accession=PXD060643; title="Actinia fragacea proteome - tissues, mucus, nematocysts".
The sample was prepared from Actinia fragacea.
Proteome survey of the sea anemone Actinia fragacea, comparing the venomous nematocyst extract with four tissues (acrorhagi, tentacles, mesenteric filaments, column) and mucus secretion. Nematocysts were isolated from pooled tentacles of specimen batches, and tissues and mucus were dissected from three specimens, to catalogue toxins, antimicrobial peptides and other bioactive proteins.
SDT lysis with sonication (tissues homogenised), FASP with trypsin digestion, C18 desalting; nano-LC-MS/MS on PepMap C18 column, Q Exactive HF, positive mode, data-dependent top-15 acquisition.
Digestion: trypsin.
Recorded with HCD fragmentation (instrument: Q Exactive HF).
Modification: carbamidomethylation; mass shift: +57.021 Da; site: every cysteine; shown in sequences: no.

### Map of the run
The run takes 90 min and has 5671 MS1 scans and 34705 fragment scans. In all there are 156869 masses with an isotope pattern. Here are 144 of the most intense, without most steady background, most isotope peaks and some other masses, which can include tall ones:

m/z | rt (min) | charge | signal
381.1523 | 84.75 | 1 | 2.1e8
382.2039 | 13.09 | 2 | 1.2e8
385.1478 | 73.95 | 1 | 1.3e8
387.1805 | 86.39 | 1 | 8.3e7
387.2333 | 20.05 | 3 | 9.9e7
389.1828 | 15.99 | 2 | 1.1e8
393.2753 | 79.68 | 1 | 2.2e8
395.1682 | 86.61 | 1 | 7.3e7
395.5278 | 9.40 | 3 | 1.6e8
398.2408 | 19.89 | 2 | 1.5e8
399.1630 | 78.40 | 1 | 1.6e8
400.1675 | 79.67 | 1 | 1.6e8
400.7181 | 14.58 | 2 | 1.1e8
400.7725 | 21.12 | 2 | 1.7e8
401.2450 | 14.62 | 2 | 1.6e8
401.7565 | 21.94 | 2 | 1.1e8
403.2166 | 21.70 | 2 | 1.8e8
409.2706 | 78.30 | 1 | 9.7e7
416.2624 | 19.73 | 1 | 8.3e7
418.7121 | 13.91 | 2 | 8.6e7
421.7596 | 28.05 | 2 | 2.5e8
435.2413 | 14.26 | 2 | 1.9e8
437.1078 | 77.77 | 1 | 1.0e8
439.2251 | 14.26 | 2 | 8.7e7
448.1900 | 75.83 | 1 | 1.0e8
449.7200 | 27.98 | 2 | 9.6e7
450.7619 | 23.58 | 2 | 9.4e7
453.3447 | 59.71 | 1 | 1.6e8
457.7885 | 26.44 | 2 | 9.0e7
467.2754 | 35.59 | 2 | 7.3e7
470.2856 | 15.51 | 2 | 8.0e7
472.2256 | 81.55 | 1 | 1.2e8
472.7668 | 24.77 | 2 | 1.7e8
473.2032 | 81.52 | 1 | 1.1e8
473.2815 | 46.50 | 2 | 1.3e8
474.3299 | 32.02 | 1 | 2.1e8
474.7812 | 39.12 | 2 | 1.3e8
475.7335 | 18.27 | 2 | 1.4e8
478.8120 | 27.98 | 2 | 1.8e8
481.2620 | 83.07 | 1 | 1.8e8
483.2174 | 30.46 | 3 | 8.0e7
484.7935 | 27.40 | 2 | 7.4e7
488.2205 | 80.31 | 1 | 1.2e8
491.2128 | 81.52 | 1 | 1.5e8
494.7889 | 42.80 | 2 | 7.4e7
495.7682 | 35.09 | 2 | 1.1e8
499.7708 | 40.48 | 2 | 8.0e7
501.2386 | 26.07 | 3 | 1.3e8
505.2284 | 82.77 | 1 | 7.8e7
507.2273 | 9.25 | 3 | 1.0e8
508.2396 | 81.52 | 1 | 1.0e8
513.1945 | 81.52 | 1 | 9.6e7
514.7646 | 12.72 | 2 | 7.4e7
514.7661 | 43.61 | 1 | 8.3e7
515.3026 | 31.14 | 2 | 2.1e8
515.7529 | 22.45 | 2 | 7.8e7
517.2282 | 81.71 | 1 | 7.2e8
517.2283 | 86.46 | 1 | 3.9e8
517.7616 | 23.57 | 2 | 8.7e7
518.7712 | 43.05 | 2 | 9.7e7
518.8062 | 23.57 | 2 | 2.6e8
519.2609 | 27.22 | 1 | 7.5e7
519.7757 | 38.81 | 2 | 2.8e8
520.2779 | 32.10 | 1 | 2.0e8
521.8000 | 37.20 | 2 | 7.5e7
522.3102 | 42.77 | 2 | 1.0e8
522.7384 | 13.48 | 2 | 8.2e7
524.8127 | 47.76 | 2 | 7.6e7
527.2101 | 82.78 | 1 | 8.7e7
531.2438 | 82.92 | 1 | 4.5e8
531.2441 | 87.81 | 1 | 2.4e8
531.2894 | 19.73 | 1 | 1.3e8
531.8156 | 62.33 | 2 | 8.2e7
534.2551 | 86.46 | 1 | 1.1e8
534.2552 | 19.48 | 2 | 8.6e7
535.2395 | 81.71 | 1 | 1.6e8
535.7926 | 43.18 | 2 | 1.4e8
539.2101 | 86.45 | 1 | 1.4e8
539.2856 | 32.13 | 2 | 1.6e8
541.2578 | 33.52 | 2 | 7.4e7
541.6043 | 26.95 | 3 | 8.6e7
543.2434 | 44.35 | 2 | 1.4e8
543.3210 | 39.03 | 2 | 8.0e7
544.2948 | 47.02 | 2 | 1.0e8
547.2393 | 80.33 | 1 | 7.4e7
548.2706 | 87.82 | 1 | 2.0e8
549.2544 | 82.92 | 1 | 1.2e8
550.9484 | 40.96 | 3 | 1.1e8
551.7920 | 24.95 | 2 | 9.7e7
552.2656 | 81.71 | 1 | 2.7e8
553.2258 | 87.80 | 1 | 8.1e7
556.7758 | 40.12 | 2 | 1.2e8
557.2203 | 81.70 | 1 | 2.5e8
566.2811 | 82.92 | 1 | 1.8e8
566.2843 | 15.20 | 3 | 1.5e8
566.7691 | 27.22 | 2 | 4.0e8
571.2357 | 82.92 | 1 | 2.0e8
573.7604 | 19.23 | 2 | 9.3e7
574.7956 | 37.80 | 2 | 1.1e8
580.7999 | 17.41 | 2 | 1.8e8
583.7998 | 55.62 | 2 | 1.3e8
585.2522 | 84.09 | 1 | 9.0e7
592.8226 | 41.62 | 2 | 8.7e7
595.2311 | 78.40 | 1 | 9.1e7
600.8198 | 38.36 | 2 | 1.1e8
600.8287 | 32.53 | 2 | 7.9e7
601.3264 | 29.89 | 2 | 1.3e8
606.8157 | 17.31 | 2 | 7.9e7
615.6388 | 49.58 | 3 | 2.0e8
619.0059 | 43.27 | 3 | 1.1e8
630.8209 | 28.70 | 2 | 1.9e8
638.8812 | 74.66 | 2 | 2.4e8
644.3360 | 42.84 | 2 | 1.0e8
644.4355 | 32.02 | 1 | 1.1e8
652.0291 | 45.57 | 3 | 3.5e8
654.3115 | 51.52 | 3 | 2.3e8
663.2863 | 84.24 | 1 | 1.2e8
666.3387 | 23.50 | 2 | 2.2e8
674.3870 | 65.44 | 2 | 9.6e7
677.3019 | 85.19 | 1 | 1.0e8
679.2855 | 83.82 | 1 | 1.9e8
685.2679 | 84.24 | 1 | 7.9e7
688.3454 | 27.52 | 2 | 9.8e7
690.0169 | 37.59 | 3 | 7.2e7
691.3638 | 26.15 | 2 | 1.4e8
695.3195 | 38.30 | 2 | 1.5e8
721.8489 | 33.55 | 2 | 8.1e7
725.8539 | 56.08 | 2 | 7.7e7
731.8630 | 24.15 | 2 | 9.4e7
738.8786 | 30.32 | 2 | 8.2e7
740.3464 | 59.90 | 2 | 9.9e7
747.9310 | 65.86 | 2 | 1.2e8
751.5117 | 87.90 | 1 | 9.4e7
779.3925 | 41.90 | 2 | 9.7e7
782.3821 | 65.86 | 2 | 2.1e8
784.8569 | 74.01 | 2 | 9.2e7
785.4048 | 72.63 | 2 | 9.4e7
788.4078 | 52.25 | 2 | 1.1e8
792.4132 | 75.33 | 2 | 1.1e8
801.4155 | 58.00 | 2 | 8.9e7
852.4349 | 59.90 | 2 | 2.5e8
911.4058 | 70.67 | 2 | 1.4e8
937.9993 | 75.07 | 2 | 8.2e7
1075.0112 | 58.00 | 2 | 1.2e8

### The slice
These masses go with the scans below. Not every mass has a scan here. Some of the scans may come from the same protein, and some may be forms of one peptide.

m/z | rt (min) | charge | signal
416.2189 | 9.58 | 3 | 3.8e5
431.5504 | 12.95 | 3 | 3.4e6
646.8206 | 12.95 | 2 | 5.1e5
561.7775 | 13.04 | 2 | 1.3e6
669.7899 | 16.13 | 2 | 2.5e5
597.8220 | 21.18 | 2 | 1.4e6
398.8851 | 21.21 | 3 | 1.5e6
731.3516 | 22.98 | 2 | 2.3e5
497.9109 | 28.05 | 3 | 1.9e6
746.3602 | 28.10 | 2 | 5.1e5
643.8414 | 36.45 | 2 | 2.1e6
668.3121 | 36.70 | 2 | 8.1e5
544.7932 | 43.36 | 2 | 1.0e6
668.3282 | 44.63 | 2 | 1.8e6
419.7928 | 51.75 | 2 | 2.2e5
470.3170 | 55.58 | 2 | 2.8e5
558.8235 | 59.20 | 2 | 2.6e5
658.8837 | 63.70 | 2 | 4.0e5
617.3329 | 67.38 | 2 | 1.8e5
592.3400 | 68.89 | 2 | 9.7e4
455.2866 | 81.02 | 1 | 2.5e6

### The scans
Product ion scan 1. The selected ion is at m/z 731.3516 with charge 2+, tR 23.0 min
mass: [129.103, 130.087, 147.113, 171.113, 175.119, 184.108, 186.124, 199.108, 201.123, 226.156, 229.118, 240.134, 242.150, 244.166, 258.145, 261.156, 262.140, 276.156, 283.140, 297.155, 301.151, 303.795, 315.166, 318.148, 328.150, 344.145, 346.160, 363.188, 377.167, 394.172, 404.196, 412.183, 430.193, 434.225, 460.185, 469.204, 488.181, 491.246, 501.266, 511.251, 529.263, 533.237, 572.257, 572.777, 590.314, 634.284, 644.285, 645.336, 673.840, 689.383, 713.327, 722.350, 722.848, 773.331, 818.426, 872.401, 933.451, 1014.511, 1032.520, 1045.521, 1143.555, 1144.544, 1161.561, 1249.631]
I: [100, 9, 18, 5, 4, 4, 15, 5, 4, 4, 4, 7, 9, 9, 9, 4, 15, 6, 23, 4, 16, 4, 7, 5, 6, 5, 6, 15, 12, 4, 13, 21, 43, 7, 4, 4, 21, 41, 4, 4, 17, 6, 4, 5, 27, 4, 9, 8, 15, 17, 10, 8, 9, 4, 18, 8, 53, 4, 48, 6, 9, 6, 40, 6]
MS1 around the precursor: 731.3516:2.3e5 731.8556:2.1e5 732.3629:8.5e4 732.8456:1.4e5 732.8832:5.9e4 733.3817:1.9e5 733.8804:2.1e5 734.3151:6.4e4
Fragment annotation: none made
Rank 1: none found

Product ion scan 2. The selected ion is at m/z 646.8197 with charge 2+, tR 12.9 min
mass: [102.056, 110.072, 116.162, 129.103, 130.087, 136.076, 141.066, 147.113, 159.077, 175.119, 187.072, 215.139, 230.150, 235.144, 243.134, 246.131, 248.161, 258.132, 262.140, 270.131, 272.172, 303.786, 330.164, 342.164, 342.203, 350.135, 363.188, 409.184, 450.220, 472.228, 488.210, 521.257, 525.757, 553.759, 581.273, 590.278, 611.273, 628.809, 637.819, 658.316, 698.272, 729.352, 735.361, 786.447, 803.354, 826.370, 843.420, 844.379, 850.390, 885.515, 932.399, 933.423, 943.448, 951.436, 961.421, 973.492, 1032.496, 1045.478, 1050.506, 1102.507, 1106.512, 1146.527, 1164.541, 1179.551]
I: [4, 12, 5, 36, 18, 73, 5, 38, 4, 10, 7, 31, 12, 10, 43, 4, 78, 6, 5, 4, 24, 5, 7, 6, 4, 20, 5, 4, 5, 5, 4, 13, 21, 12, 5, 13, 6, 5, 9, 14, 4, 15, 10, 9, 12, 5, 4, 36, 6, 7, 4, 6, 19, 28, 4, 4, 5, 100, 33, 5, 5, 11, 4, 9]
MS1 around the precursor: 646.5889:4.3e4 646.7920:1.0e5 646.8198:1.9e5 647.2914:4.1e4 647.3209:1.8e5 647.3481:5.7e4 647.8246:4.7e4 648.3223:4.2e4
Fragment annotation: {"E immonium": 102.056, "y1-18": 129.103, "y1-17": 130.087, "y1": 147.113, "a2": 215.139, "y2-18": 230.150, "b2": 243.134, "y2": 248.161, "EVT internal": 330.164, "b3": 342.203, "y3": 363.188, "y4": 450.220, "DRES internal": 488.210, "y9^2": 525.757, "y10-18^2": 581.273, "y10^2": 590.278, "precursor-18^2": 637.819, "y6": 735.361, "b7": 843.420, "y7": 850.390, "y8-18": 933.423, "y8": 951.436, "y9-18": 1032.496, "b9": 1045.478, "y9": 1050.506, "b10": 1146.527, "y10": 1179.551}
Rank 1: LEVTDRESDTK, 99%
Protein: Tropomyosin-1-like (LOC116306804, A0A6P8J419, Actinia tenebrosa)

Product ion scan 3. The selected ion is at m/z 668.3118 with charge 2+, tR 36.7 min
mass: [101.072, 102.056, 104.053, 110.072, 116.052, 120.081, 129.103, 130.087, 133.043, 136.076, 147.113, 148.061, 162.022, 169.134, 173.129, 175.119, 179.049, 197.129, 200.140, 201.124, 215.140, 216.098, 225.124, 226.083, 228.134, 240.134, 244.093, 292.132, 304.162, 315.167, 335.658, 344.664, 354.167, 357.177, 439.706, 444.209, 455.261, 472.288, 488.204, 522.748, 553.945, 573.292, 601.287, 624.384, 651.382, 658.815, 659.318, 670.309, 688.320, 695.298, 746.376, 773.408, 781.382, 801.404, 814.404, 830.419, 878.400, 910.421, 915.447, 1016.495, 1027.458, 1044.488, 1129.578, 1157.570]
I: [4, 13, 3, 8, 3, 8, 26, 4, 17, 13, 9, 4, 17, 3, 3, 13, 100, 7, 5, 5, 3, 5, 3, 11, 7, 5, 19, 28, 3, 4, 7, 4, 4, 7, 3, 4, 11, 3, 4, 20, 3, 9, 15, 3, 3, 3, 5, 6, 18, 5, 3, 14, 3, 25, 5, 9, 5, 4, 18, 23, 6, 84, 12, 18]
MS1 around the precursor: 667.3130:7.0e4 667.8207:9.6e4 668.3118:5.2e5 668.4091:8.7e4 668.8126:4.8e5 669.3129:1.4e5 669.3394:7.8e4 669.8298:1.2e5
Fragment annotation: {"E immonium": 102.056, "C(cam) immonium": 133.043, "IS-28 internal": 173.129, "y1": 179.049, "NI-28 internal": 200.140, "IS internal": 201.124, "NE-28 internal": 216.098, "NE-18 internal": 226.083, "NI internal": 228.134, "NE internal": 244.093, "y2": 292.132, "NIS internal": 315.167, "b6-18^2": 335.658, "b6^2": 344.664, "INE internal": 357.177, "SINE internal": 444.209, "b4": 488.204, "b9^2": 522.748, "a5": 573.292, "b5": 601.287, "b6-18": 670.309, "b6": 688.320, "a7": 773.408, "b7": 801.404, "b8": 915.447, "a9": 1016.495, "b9-17": 1027.458, "b9": 1044.488, "a10": 1129.578, "b10": 1157.570}
Rank 1: RGCNISINEIC, 99%
Protein: Coronin (LOC116293970, A0A6P8HXL0, Actinia tenebrosa)

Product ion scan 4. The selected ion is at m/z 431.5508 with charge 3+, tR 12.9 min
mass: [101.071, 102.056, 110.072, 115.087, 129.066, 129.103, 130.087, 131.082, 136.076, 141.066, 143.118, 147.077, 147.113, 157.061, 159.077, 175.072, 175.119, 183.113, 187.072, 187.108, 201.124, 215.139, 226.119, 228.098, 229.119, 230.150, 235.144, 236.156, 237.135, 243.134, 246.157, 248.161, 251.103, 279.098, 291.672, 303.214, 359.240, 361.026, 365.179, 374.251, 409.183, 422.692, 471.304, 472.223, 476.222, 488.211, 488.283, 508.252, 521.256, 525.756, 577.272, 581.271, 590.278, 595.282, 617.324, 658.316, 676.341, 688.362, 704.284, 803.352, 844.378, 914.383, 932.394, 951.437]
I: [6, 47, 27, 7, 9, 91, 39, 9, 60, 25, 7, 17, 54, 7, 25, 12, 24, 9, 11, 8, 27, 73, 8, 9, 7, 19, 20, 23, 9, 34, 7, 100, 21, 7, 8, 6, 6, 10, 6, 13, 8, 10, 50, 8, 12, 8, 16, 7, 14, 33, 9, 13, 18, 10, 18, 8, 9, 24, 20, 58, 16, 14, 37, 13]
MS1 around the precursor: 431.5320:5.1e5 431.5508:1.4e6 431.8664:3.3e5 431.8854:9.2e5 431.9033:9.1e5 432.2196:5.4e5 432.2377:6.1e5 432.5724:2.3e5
Same neutral mass as scan 2, at another charge and at about the same time. Recurring here: scan 2's b2, y1, y2, y8, y9^2 and y10^2.
Fragment annotation: {"E immonium": 102.056, "y1-18": 129.103, "y1-17": 130.087, "y1": 147.113, "a2": 215.139, "y2-18": 230.150, "b2": 243.134, "y2": 248.161, "y8^2": 476.222, "DRES internal": 488.211, "y9^2": 525.756, "y10-18^2": 581.271, "y10^2": 590.278, "y8": 951.437}
Rank 1: LEVTDRESDTK, 99%
Protein: Tropomyosin-1-like (LOC116306804, A0A6P8J419, Actinia tenebrosa)

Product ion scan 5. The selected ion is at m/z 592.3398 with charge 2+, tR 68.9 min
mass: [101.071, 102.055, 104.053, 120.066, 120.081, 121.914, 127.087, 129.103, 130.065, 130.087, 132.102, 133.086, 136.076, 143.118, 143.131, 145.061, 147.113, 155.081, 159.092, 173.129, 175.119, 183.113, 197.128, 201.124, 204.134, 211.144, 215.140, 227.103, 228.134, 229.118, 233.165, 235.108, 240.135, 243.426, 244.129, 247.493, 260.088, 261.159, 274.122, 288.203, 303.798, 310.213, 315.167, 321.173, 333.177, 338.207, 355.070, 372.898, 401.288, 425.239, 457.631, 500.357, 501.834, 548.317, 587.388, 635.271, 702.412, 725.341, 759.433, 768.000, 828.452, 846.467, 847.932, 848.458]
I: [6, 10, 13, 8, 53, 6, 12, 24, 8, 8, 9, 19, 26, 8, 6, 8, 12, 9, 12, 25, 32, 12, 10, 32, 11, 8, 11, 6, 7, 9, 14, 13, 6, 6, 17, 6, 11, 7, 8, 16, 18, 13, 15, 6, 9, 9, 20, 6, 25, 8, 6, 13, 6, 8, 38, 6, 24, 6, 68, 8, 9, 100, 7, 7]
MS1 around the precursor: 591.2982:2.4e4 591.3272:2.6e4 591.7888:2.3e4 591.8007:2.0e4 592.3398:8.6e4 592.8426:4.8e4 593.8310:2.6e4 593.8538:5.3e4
Fragment annotation: {"Q immonium": 101.071, "y1": 175.119, "a2": 197.128, "SGD internal": 260.088, "y2": 288.203, "a3": 310.213, "b3": 338.207, "y3": 401.288, "b4": 425.239, "y4": 500.357, "y5": 587.388, "y6": 702.412, "y7": 759.433, "y8-18": 828.452, "y8": 846.467}
Rank 1: (-17.03)-QILSGDSVIIR, 99%
Protein: Staphylococcal nuclease domain-containing protein 1 (LOC116289914, A0A6P8HJE2, Actinia tenebrosa)

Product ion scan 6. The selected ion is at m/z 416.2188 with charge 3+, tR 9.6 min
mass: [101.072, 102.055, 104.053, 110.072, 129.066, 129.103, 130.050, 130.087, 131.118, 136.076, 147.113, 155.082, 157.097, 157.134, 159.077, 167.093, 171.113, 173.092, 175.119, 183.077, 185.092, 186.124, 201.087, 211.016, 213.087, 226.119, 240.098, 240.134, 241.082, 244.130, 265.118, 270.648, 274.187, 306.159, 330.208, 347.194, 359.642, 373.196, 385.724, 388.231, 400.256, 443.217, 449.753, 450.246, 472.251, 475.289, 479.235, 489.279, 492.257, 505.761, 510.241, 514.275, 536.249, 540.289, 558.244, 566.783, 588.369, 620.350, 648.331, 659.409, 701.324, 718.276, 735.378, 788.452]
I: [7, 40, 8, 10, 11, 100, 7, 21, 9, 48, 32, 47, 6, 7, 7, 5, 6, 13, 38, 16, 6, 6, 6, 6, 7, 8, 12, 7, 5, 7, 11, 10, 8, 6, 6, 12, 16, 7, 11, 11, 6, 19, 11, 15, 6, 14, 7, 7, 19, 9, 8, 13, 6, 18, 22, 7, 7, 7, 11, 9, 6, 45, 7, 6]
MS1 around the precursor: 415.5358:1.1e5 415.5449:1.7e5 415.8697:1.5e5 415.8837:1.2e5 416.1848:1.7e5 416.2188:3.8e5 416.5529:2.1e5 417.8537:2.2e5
Fragment annotation: {"Q immonium": 101.072, "a1": 102.055, "y1-18": 129.103, "y1-17": 130.087, "y1": 147.113, "a2": 173.092, "b2-18": 183.077, "b2": 201.087, "y6^2": 330.208, "y3": 347.194, "y7-18^2": 385.724, "y8-18^2": 449.753, "y8-17^2": 450.246, "y4": 475.289, "y9-18^2": 514.275, "y5": 588.369, "y6": 659.409, "y7": 788.452}
Rank 1: EAEQEAIKAEK isolated at M+1, 99%
Protein: Uncharacterized protein LOC116290987 (LOC116290987, A0A6P8HMT7, Actinia tenebrosa)

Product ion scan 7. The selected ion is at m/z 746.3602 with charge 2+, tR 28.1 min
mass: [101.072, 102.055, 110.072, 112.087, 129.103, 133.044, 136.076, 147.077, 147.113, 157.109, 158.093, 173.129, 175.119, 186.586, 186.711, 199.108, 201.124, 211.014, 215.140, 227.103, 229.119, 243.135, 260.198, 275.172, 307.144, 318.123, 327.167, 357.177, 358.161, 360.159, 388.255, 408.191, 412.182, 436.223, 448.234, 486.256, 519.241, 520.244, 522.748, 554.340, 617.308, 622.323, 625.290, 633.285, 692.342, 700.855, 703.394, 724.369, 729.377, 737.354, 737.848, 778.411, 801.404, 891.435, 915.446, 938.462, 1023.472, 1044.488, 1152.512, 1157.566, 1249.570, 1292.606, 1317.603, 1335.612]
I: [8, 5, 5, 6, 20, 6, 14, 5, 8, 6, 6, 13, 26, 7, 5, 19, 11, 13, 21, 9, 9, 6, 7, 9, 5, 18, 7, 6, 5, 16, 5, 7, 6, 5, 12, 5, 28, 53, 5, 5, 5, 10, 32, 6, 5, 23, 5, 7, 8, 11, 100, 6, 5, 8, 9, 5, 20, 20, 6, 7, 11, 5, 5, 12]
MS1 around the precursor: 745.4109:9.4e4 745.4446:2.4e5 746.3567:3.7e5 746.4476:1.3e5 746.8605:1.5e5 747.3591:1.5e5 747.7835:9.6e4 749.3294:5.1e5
Against scan 3, this peptide measures about 156.10 Da heavier. Recurring here: scan 3's b7, b8, b9, b9^2 and b10. Moved by the same mass: that scan's y2 to 448.234 (y3 here).
Fragment annotation: {"E immonium": 102.055, "R-17 immonium": 112.087, "C(cam) immonium": 133.044, "y1-18": 157.109, "y1-17": 158.093, "y1": 175.119, "y2-17": 318.123, "INE internal": 357.177, "y3": 448.234, "b9^2": 522.748, "precursor-18^2": 737.354, "precursor-17^2": 737.848, "b7": 801.404, "y7": 891.435, "b8": 915.446, "b9": 1044.488, "b10": 1157.566, "b11": 1317.603, "y11": 1335.612}
Rank 1: RGCNISINEICR, 99%
Protein: Coronin (LOC116293970, A0A6P8HXL0, Actinia tenebrosa)

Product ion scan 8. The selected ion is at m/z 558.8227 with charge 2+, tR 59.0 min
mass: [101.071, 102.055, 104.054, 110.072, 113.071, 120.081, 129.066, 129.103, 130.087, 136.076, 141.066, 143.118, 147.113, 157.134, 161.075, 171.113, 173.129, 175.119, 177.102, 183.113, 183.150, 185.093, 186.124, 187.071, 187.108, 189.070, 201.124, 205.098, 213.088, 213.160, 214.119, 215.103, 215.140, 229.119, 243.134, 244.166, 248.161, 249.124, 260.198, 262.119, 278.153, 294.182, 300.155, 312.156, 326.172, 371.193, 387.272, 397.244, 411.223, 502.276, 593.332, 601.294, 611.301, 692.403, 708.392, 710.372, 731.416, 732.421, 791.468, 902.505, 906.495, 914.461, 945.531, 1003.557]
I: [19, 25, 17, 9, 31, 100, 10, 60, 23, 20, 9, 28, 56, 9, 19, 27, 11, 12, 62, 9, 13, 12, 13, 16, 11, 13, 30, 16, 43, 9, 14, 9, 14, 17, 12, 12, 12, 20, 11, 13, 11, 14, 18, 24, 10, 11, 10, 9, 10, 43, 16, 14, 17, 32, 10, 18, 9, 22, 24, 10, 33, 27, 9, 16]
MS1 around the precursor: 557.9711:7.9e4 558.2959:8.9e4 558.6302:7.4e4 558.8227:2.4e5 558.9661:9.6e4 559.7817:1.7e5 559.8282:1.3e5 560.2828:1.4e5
Fragment annotation: {"M immonium": 104.054, "y1-18": 129.103, "y1-17": 130.087, "y1": 147.113, "a2": 183.150, "y2": 278.153, "PDV internal": 312.156, "b3": 326.172, "PDVV internal": 411.223, "y9^2": 502.276, "y5": 593.332, "y6": 692.403, "b7-18": 708.392, "y7": 791.468, "y8": 906.495, "y9": 1003.557}
Rank 1: LPDVVTTLMK, 99%
Protein: Arylsulfatase B-like (LOC116295946, A0A6P8HWM8, Actinia tenebrosa)

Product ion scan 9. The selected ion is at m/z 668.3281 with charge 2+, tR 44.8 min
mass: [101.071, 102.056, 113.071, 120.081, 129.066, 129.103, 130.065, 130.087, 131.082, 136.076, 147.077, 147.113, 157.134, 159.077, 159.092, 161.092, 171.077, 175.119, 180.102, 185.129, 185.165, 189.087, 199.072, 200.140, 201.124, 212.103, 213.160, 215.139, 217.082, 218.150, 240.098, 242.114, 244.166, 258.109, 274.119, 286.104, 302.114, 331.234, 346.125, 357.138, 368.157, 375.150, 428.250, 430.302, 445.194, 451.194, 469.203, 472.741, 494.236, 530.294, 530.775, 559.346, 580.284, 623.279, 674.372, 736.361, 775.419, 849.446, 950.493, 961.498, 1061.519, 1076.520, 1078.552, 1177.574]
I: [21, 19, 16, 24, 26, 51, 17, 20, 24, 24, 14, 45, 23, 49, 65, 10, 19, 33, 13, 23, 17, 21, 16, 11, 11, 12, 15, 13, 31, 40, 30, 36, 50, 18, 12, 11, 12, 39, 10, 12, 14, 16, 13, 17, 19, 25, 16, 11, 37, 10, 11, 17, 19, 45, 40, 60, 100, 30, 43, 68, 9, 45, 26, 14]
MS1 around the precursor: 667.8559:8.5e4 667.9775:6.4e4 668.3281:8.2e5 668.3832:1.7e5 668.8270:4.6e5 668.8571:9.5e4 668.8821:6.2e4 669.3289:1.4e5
Fragment annotation: {"E immonium": 102.056, "y1-18": 129.103, "y1-17": 130.087, "a2": 131.082, "y1": 147.113, "IA-28 internal": 157.134, "b2": 159.077, "W immonium": 159.092, "ST-28 internal": 161.092, "ST-18 internal": 171.077, "IA internal": 185.129, "VI-28 internal": 185.165, "ST internal": 189.087, "TD-18 internal": 199.072, "y2-18": 200.140, "y2-17": 201.124, "VI internal": 213.160, "TD internal": 217.082, "y2": 218.150, "b3-18": 242.114, "DW-28 internal": 274.119, "DW internal": 302.114, "y3": 331.234, "TDE internal": 346.125, "b4-18": 357.138, "b4": 375.150, "y4": 430.302, "TDEV internal": 445.194, "y8-17^2": 472.741, "y5": 559.346, "y10-18^2": 580.284, "y6": 674.372, "y7": 775.419, "y8": 961.498, "y9": 1076.520, "y10": 1177.574}
Rank 1: ASTDWTDEVIAK, 99%
Protein: Uncharacterized protein LOC116290987 (LOC116290987, A0A6P8HMT7, Actinia tenebrosa)

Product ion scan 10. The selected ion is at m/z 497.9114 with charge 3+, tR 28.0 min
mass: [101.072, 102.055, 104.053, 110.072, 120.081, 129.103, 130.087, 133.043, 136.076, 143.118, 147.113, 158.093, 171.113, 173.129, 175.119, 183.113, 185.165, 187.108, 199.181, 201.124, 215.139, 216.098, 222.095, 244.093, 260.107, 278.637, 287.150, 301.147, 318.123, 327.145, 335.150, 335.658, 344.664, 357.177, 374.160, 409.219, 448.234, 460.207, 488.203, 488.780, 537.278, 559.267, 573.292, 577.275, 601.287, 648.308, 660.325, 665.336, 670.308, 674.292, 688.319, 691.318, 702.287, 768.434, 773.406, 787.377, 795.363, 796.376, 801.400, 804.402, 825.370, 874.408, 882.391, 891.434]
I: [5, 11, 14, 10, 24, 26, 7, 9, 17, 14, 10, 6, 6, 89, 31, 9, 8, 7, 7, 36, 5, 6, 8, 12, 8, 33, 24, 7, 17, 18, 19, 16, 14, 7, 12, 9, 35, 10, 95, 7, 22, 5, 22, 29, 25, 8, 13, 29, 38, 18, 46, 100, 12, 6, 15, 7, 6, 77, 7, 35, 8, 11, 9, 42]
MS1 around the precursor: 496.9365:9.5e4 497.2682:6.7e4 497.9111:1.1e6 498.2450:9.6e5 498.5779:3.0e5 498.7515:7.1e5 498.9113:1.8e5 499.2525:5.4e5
Same neutral mass as scan 7, at another charge and at about the same time. The peaks in common include scan 7's b7, y1, y3 and y7.
Fragment annotation: {"E immonium": 102.055, "C(cam) immonium": 133.043, "y1-17": 158.093, "IS-28 internal": 173.129, "y1": 175.119, "IS-18 internal": 183.113, "IS internal": 201.124, "NE-28 internal": 216.098, "NE internal": 244.093, "b5^2": 301.147, "y2-17": 318.123, "y2": 335.150, "b6-18^2": 335.658, "b6^2": 344.664, "INE internal": 357.177, "b3": 374.160, "y3": 448.234, "a4": 460.207, "b4": 488.203, "y4-18": 559.267, "a5": 573.292, "y4": 577.275, "b5": 601.287, "a6": 660.325, "b6-18": 670.308, "y5-17": 674.292, "b6": 688.319, "y5": 691.318, "a7": 773.406, "y6-17": 787.377, "b7": 801.400, "y6": 804.402, "y7-17": 874.408, "y7": 891.434}
Rank 1: RGCNISINEICR, 99%
Protein: Coronin (LOC116293970, A0A6P8HXL0, Actinia tenebrosa)

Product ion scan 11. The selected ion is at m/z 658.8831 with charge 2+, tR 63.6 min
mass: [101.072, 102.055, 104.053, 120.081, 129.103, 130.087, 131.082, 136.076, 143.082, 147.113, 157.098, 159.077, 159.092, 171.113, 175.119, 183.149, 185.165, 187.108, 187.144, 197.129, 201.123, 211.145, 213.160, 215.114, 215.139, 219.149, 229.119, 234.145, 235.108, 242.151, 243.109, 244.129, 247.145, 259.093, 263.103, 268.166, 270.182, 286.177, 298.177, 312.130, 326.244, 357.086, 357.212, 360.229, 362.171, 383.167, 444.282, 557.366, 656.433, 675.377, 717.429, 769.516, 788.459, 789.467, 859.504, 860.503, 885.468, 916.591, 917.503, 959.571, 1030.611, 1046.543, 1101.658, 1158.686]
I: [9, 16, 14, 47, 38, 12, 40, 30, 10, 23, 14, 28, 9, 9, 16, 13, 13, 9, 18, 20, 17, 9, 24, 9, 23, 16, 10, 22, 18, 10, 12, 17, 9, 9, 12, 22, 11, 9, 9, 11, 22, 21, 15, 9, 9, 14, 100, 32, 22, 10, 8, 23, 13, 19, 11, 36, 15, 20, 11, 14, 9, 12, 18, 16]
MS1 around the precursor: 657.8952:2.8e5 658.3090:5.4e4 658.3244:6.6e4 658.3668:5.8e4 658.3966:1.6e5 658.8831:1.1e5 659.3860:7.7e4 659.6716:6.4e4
Fragment annotation: {"F immonium": 120.081, "y1-18": 129.103, "y1-17": 130.087, "a2": 131.082, "y1": 147.113, "b2": 159.077, "y2": 234.145, "AGGG internal": 243.109, "PLS internal": 298.177, "b5-18": 312.130, "LVL internal": 326.244, "FLV internal": 360.229, "b6-18": 383.167, "y4": 444.282, "y5": 557.366, "y6": 656.433, "y7": 769.516, "y8": 916.591, "y11": 1101.658, "y12": 1158.686}
Rank 1: SAGGGAFLVLPLSK, 99%
Protein: Coronin (LOC116293970, A0A6P8HXL0, Actinia tenebrosa)

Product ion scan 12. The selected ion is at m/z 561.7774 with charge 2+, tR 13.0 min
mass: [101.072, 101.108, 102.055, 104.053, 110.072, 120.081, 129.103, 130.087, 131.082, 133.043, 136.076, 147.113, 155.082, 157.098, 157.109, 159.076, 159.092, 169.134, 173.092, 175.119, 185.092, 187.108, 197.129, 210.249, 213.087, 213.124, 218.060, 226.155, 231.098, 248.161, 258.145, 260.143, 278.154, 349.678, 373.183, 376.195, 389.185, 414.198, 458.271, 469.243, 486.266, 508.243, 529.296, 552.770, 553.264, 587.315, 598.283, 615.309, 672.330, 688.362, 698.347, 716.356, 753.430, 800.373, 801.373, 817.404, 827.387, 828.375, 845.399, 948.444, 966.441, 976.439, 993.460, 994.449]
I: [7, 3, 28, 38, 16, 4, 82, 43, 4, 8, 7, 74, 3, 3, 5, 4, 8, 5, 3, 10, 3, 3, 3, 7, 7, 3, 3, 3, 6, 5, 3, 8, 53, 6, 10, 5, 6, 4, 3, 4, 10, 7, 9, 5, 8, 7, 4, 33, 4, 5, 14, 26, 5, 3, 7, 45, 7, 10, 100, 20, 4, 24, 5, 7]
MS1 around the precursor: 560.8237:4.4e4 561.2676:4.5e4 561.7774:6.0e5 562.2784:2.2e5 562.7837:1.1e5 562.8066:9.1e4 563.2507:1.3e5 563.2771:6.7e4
Fragment annotation: {"K immonium": 101.108, "E immonium": 102.055, "M immonium": 104.053, "y1-18": 129.103, "y1-17": 130.087, "y1": 147.113, "ET-18 internal": 213.087, "ET internal": 231.098, "y2-18": 260.143, "y2": 278.154, "b6-18^2": 349.678, "b3": 373.183, "y3-18": 389.185, "b7-18^2": 414.198, "a4": 458.271, "b4-17": 469.243, "b4": 486.266, "y4": 508.243, "precursor-18^2": 552.770, "precursor-17^2": 553.264, "a5": 587.315, "b5-17": 598.283, "b5": 615.309, "a6": 688.362, "b6-18": 698.347, "b6": 716.356, "a7": 817.404, "b7-18": 827.387, "b7-17": 828.375, "b7": 845.399, "a8": 948.444, "y8": 966.441, "b8": 976.439}
Rank 1: RSEIETEMK, 99%
Protein: Tropomyosin-1-like (LOC116306804, A0A6P8J419, Actinia tenebrosa)

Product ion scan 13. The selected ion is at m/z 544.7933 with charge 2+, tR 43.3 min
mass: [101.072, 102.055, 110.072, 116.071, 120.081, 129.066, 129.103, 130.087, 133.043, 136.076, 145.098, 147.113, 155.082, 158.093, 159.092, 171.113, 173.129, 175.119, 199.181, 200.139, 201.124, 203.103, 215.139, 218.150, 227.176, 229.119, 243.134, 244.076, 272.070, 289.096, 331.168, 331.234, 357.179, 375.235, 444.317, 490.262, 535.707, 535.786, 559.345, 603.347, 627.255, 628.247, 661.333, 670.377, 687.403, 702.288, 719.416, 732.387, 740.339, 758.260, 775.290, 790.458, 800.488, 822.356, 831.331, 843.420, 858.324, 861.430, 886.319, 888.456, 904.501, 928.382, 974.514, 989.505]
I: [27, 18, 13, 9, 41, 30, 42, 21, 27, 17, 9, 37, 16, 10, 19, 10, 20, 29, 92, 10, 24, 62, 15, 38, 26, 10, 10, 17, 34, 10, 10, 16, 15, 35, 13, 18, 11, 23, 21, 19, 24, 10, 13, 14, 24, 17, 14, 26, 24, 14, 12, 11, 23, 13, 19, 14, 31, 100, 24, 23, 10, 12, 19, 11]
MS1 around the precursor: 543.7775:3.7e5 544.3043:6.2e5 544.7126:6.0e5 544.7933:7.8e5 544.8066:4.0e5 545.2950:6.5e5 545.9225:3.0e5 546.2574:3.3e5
Fragment annotation: {"a1": 101.072, "y1-18": 129.103, "y1-17": 130.087, "C(cam) immonium": 133.043, "y1": 147.113, "y2-18": 200.139, "y2-17": 201.124, "y2": 218.150, "b2-17": 272.070, "b2": 289.096, "y3": 331.234, "LQD internal": 357.179, "y4": 444.317, "precursor-18^2": 535.786, "y5": 559.345, "b5-18": 627.255, "y6-17": 670.377, "y6": 687.403, "b6-18": 740.339, "y7": 800.488}
Rank 1: QCLQDLLAK, 99%
Protein: Tripartite motif-containing protein 45-like isoform X1 (LOC116291253, A0A6P8HNR2, Actinia tenebrosa)

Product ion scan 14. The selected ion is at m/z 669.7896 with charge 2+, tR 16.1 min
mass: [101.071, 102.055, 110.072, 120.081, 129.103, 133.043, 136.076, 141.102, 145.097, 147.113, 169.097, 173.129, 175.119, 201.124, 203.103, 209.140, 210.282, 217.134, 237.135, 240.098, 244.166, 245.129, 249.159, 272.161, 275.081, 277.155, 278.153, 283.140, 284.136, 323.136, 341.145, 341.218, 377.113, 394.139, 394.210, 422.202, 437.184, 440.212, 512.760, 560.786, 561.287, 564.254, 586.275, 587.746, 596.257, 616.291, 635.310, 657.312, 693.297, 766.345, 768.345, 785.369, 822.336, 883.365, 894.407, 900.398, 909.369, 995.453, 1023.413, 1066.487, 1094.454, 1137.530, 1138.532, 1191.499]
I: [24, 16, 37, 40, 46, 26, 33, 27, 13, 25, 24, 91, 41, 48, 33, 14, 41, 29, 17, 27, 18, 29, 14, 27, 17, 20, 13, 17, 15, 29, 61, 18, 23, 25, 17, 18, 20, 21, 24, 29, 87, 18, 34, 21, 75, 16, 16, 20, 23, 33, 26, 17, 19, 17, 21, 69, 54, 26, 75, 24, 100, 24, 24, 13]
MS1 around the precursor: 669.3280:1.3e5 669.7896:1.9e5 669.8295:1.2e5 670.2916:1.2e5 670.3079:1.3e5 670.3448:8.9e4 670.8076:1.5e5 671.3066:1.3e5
Fragment annotation: {"Q immonium": 101.071, "E immonium": 102.055, "F immonium": 120.081, "C(cam) immonium": 133.043, "y1": 175.119, "a2": 217.134, "b2": 245.129, "PAN internal": 283.140, "y4": 564.254, "y10-17^2": 587.746, "y10^2": 596.257, "y5": 693.297, "y6": 822.336, "y7": 909.369, "y8": 1023.413, "y9": 1094.454, "y10": 1191.499}
Rank 1: FPANSEECQTR, 99%
Protein: Uncharacterized protein LOC116290987 (LOC116290987, A0A6P8HMT7, Actinia tenebrosa)

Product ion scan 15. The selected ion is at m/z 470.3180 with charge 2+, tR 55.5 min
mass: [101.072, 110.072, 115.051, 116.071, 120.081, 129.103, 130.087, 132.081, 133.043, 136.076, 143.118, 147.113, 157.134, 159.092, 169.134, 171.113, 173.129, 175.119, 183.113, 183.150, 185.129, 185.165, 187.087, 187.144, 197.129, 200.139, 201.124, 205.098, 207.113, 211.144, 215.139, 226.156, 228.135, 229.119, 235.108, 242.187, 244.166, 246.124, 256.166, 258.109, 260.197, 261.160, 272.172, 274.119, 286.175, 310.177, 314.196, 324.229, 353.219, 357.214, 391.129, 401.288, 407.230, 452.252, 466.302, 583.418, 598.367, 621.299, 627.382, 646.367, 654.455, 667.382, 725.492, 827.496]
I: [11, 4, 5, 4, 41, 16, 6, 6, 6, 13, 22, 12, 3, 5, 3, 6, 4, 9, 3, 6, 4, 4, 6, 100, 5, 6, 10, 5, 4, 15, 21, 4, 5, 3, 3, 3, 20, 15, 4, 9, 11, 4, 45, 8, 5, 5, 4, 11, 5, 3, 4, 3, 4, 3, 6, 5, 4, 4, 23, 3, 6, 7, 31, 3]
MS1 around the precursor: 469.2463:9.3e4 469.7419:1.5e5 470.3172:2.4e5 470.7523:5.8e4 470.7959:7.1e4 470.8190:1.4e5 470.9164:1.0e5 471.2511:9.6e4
Fragment annotation: {"y1-18": 129.103, "y1-17": 130.087, "y1": 147.113, "a2": 187.144, "b2-18": 197.129, "b2": 215.139, "y2-18": 242.187, "LAA internal": 256.166, "y2": 260.197, "b3": 286.175, "IPL internal": 324.229, "AAIP internal": 353.219, "b4": 357.214, "y5": 583.418, "y6": 654.455, "y7": 725.492}
Rank 1: TLAAIPLLK, 98%
Protein: Ubiquitin-fold modifier-conjugating enzyme 1 (LOC116286364, A0A6P8GYW0, Actinia tenebrosa)

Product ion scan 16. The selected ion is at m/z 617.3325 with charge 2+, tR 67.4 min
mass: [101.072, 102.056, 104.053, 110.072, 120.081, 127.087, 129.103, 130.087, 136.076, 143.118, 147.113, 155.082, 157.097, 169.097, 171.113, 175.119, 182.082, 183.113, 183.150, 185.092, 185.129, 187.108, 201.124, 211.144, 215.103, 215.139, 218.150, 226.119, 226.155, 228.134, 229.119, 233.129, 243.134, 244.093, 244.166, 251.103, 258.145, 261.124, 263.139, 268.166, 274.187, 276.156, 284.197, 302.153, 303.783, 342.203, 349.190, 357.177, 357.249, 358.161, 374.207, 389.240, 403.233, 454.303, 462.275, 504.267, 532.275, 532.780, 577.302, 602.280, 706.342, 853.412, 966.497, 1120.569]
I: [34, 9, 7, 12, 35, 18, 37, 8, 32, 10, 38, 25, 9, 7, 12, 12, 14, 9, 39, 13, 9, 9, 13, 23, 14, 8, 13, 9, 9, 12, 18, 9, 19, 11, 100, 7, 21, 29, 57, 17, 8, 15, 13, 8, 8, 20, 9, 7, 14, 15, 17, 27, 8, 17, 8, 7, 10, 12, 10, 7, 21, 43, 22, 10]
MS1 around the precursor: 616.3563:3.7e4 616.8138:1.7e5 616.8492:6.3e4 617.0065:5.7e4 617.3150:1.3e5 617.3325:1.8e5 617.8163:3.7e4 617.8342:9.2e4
Fragment annotation: {"E immonium": 102.056, "M immonium": 104.053, "F immonium": 120.081, "y1-18": 129.103, "y1-17": 130.087, "a2": 143.118, "y1": 147.113, "b2": 171.113, "y2-17": 201.124, "y2": 218.150, "b3": 268.166, "y3": 349.190, "EDL internal": 358.161, "y4": 462.275, "y9^2": 532.275, "y9^2 13C": 532.780, "y5": 577.302, "PLFED internal": 602.280, "y6": 706.342, "y7": 853.412, "y8": 966.497, "y10": 1120.569}
Rank 1: IGPLFEDLMAK, 99%
Protein: Uncharacterized protein C8orf34 homolog isoform X1 (LOC116297646, A0A6P8I9G2, Actinia tenebrosa)

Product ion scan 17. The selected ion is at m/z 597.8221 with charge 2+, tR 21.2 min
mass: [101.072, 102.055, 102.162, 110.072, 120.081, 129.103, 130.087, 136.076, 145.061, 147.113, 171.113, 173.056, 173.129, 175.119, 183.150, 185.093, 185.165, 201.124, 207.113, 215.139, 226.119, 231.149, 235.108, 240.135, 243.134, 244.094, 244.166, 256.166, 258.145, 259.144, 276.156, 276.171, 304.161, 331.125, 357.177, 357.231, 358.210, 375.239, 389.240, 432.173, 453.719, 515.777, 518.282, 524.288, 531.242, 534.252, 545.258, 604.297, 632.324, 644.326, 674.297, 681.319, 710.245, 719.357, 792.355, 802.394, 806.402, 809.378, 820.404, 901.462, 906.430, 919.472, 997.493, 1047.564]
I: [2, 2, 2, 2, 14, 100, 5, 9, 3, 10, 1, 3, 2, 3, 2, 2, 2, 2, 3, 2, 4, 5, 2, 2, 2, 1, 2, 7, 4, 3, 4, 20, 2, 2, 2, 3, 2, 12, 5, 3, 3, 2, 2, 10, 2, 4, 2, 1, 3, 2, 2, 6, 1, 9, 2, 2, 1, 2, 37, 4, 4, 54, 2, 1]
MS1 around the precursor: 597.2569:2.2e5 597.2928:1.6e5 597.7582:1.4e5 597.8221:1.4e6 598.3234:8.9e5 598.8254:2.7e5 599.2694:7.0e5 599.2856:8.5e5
Fragment annotation: {"E immonium": 102.055, "F immonium": 120.081, "y1-18": 129.103, "y1-17": 130.087, "y1": 147.113, "VT-28 internal": 173.129, "VT internal": 201.124, "EL-28 internal": 215.139, "EL internal": 243.134, "NE internal": 244.094, "y2-18": 258.145, "b2-17": 259.144, "y2": 276.156, "b2": 276.171, "SNE internal": 331.125, "NEL internal": 357.177, "b3-18": 357.231, "b3-17": 358.210, "b3": 375.239, "y3": 389.240, "TSNE internal": 432.173, "y9-17^2": 515.777, "y4": 518.282, "y9^2": 524.288, "y5": 632.324, "y6": 719.357, "y7-18": 802.394, "b7": 806.402, "y7": 820.404, "y9": 1047.564}
Rank 1: FKVTSNELEK, 99%
Protein: Tropomyosin-1-like (LOC116306804, A0A6P8J419, Actinia tenebrosa)

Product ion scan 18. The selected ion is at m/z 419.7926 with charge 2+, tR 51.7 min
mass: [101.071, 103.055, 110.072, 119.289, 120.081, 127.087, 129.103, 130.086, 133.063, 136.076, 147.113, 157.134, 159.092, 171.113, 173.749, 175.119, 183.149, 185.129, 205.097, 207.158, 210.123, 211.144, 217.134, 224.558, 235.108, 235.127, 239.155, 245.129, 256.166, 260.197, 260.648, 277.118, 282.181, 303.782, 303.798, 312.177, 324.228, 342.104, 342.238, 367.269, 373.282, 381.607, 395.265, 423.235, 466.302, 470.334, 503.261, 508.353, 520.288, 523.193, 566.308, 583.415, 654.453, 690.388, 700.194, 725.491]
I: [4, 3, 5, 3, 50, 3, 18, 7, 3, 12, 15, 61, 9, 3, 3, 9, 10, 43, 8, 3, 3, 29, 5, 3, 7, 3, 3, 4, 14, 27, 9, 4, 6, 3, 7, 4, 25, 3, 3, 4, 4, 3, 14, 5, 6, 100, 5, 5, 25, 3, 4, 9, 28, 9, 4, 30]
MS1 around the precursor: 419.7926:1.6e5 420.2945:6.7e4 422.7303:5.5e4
Compared with scan 15, the neutral mass is about 101.05 Da lighter. Shared peaks include that scan's y1, y2, y5, y6 and y7. Moved by the same mass: scan 15's b3 to 185.129 (b2 here), b4 to 256.166 (b3 here).
Fragment annotation: {"y1-18": 129.103, "y1-17": 130.086, "y1": 147.113, "a2": 157.134, "IP-28 internal": 183.149, "b2": 185.129, "IP internal": 211.144, "b3": 256.166, "y2": 260.197, "AIP internal": 282.181, "IPL internal": 324.228, "y3": 373.282, "AIPL internal": 395.265, "b5": 466.302, "y4": 470.334, "y5": 583.415, "y6": 654.453, "y7": 725.491}
Rank 1: LAAIPLLK, 99%
Protein: Ubiquitin-fold modifier-conjugating enzyme 1 (LOC116286364, A0A6P8GYW0, Actinia tenebrosa)

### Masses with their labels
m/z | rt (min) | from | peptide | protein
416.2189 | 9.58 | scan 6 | EAEQEAIKAEK isolated at M+1 | Uncharacterized protein LOC116290987 (A0A6P8HMT7)
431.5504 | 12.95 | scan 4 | LEVTDRESDTK | Tropomyosin-1-like (A0A6P8J419)
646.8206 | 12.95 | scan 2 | LEVTDRESDTK | Tropomyosin-1-like (A0A6P8J419)
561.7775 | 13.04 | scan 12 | RSEIETEMK | Tropomyosin-1-like (A0A6P8J419)
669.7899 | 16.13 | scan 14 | FPANSEECQTR | Uncharacterized protein LOC116290987 (A0A6P8HMT7)
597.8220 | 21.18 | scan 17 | FKVTSNELEK | Tropomyosin-1-like (A0A6P8J419)
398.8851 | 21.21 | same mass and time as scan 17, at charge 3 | FKVTSNELEK | Tropomyosin-1-like (A0A6P8J419)
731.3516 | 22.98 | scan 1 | unknown | -
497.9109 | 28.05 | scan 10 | RGCNISINEICR | Coronin (A0A6P8HXL0)
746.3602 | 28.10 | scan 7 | RGCNISINEICR | Coronin (A0A6P8HXL0)
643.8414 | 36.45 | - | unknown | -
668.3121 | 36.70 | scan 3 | RGCNISINEIC | Coronin (A0A6P8HXL0)
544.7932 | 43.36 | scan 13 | QCLQDLLAK | Tripartite motif-containing protein 45-like isoform X1 (A0A6P8HNR2)
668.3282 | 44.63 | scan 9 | ASTDWTDEVIAK | Uncharacterized protein LOC116290987 (A0A6P8HMT7)
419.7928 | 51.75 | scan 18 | LAAIPLLK | Ubiquitin-fold modifier-conjugating enzyme 1 (A0A6P8GYW0)
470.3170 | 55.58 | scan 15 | TLAAIPLLK | Ubiquitin-fold modifier-conjugating enzyme 1 (A0A6P8GYW0)
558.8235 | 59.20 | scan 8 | LPDVVTTLMK | Arylsulfatase B-like (A0A6P8HWM8)
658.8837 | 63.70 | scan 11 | SAGGGAFLVLPLSK | Coronin (A0A6P8HXL0)
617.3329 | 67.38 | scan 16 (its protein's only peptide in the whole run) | IGPLFEDLMAK | Uncharacterized protein C8orf34 homolog isoform X1 (A0A6P8I9G2) (rests on one peptide)
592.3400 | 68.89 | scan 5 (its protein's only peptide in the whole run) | (-17.03)-QILSGDSVIIR | Staphylococcal nuclease domain-containing protein 1 (A0A6P8HJE2) (rests on one peptide)
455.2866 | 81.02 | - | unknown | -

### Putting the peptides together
- Scans 2, 4, 12 and 17: 3 peptides of Tropomyosin-1-like (LOC116306804, A0A6P8J419, Actinia tenebrosa). These scans cover residues 94-104, 133-142 and 231-239 of its 252 residues.
- Scans 3, 7, 10 and 11: 3 peptides of Coronin (LOC116293970, A0A6P8HXL0, Actinia tenebrosa). These scans cover residues 52-65 and 320-331 of its 484 residues.
- Scans 6, 9 and 14: 3 peptides of Uncharacterized protein LOC116290987 (LOC116290987, A0A6P8HMT7, Actinia tenebrosa). These scans cover residues 252-262, 384-394 and 481-492 of its 506 residues.
- Scans 15 and 18: 2 peptides of Ubiquitin-fold modifier-conjugating enzyme 1 (LOC116286364, A0A6P8GYW0, Actinia tenebrosa). These scans cover residues 9-17 of its 169 residues.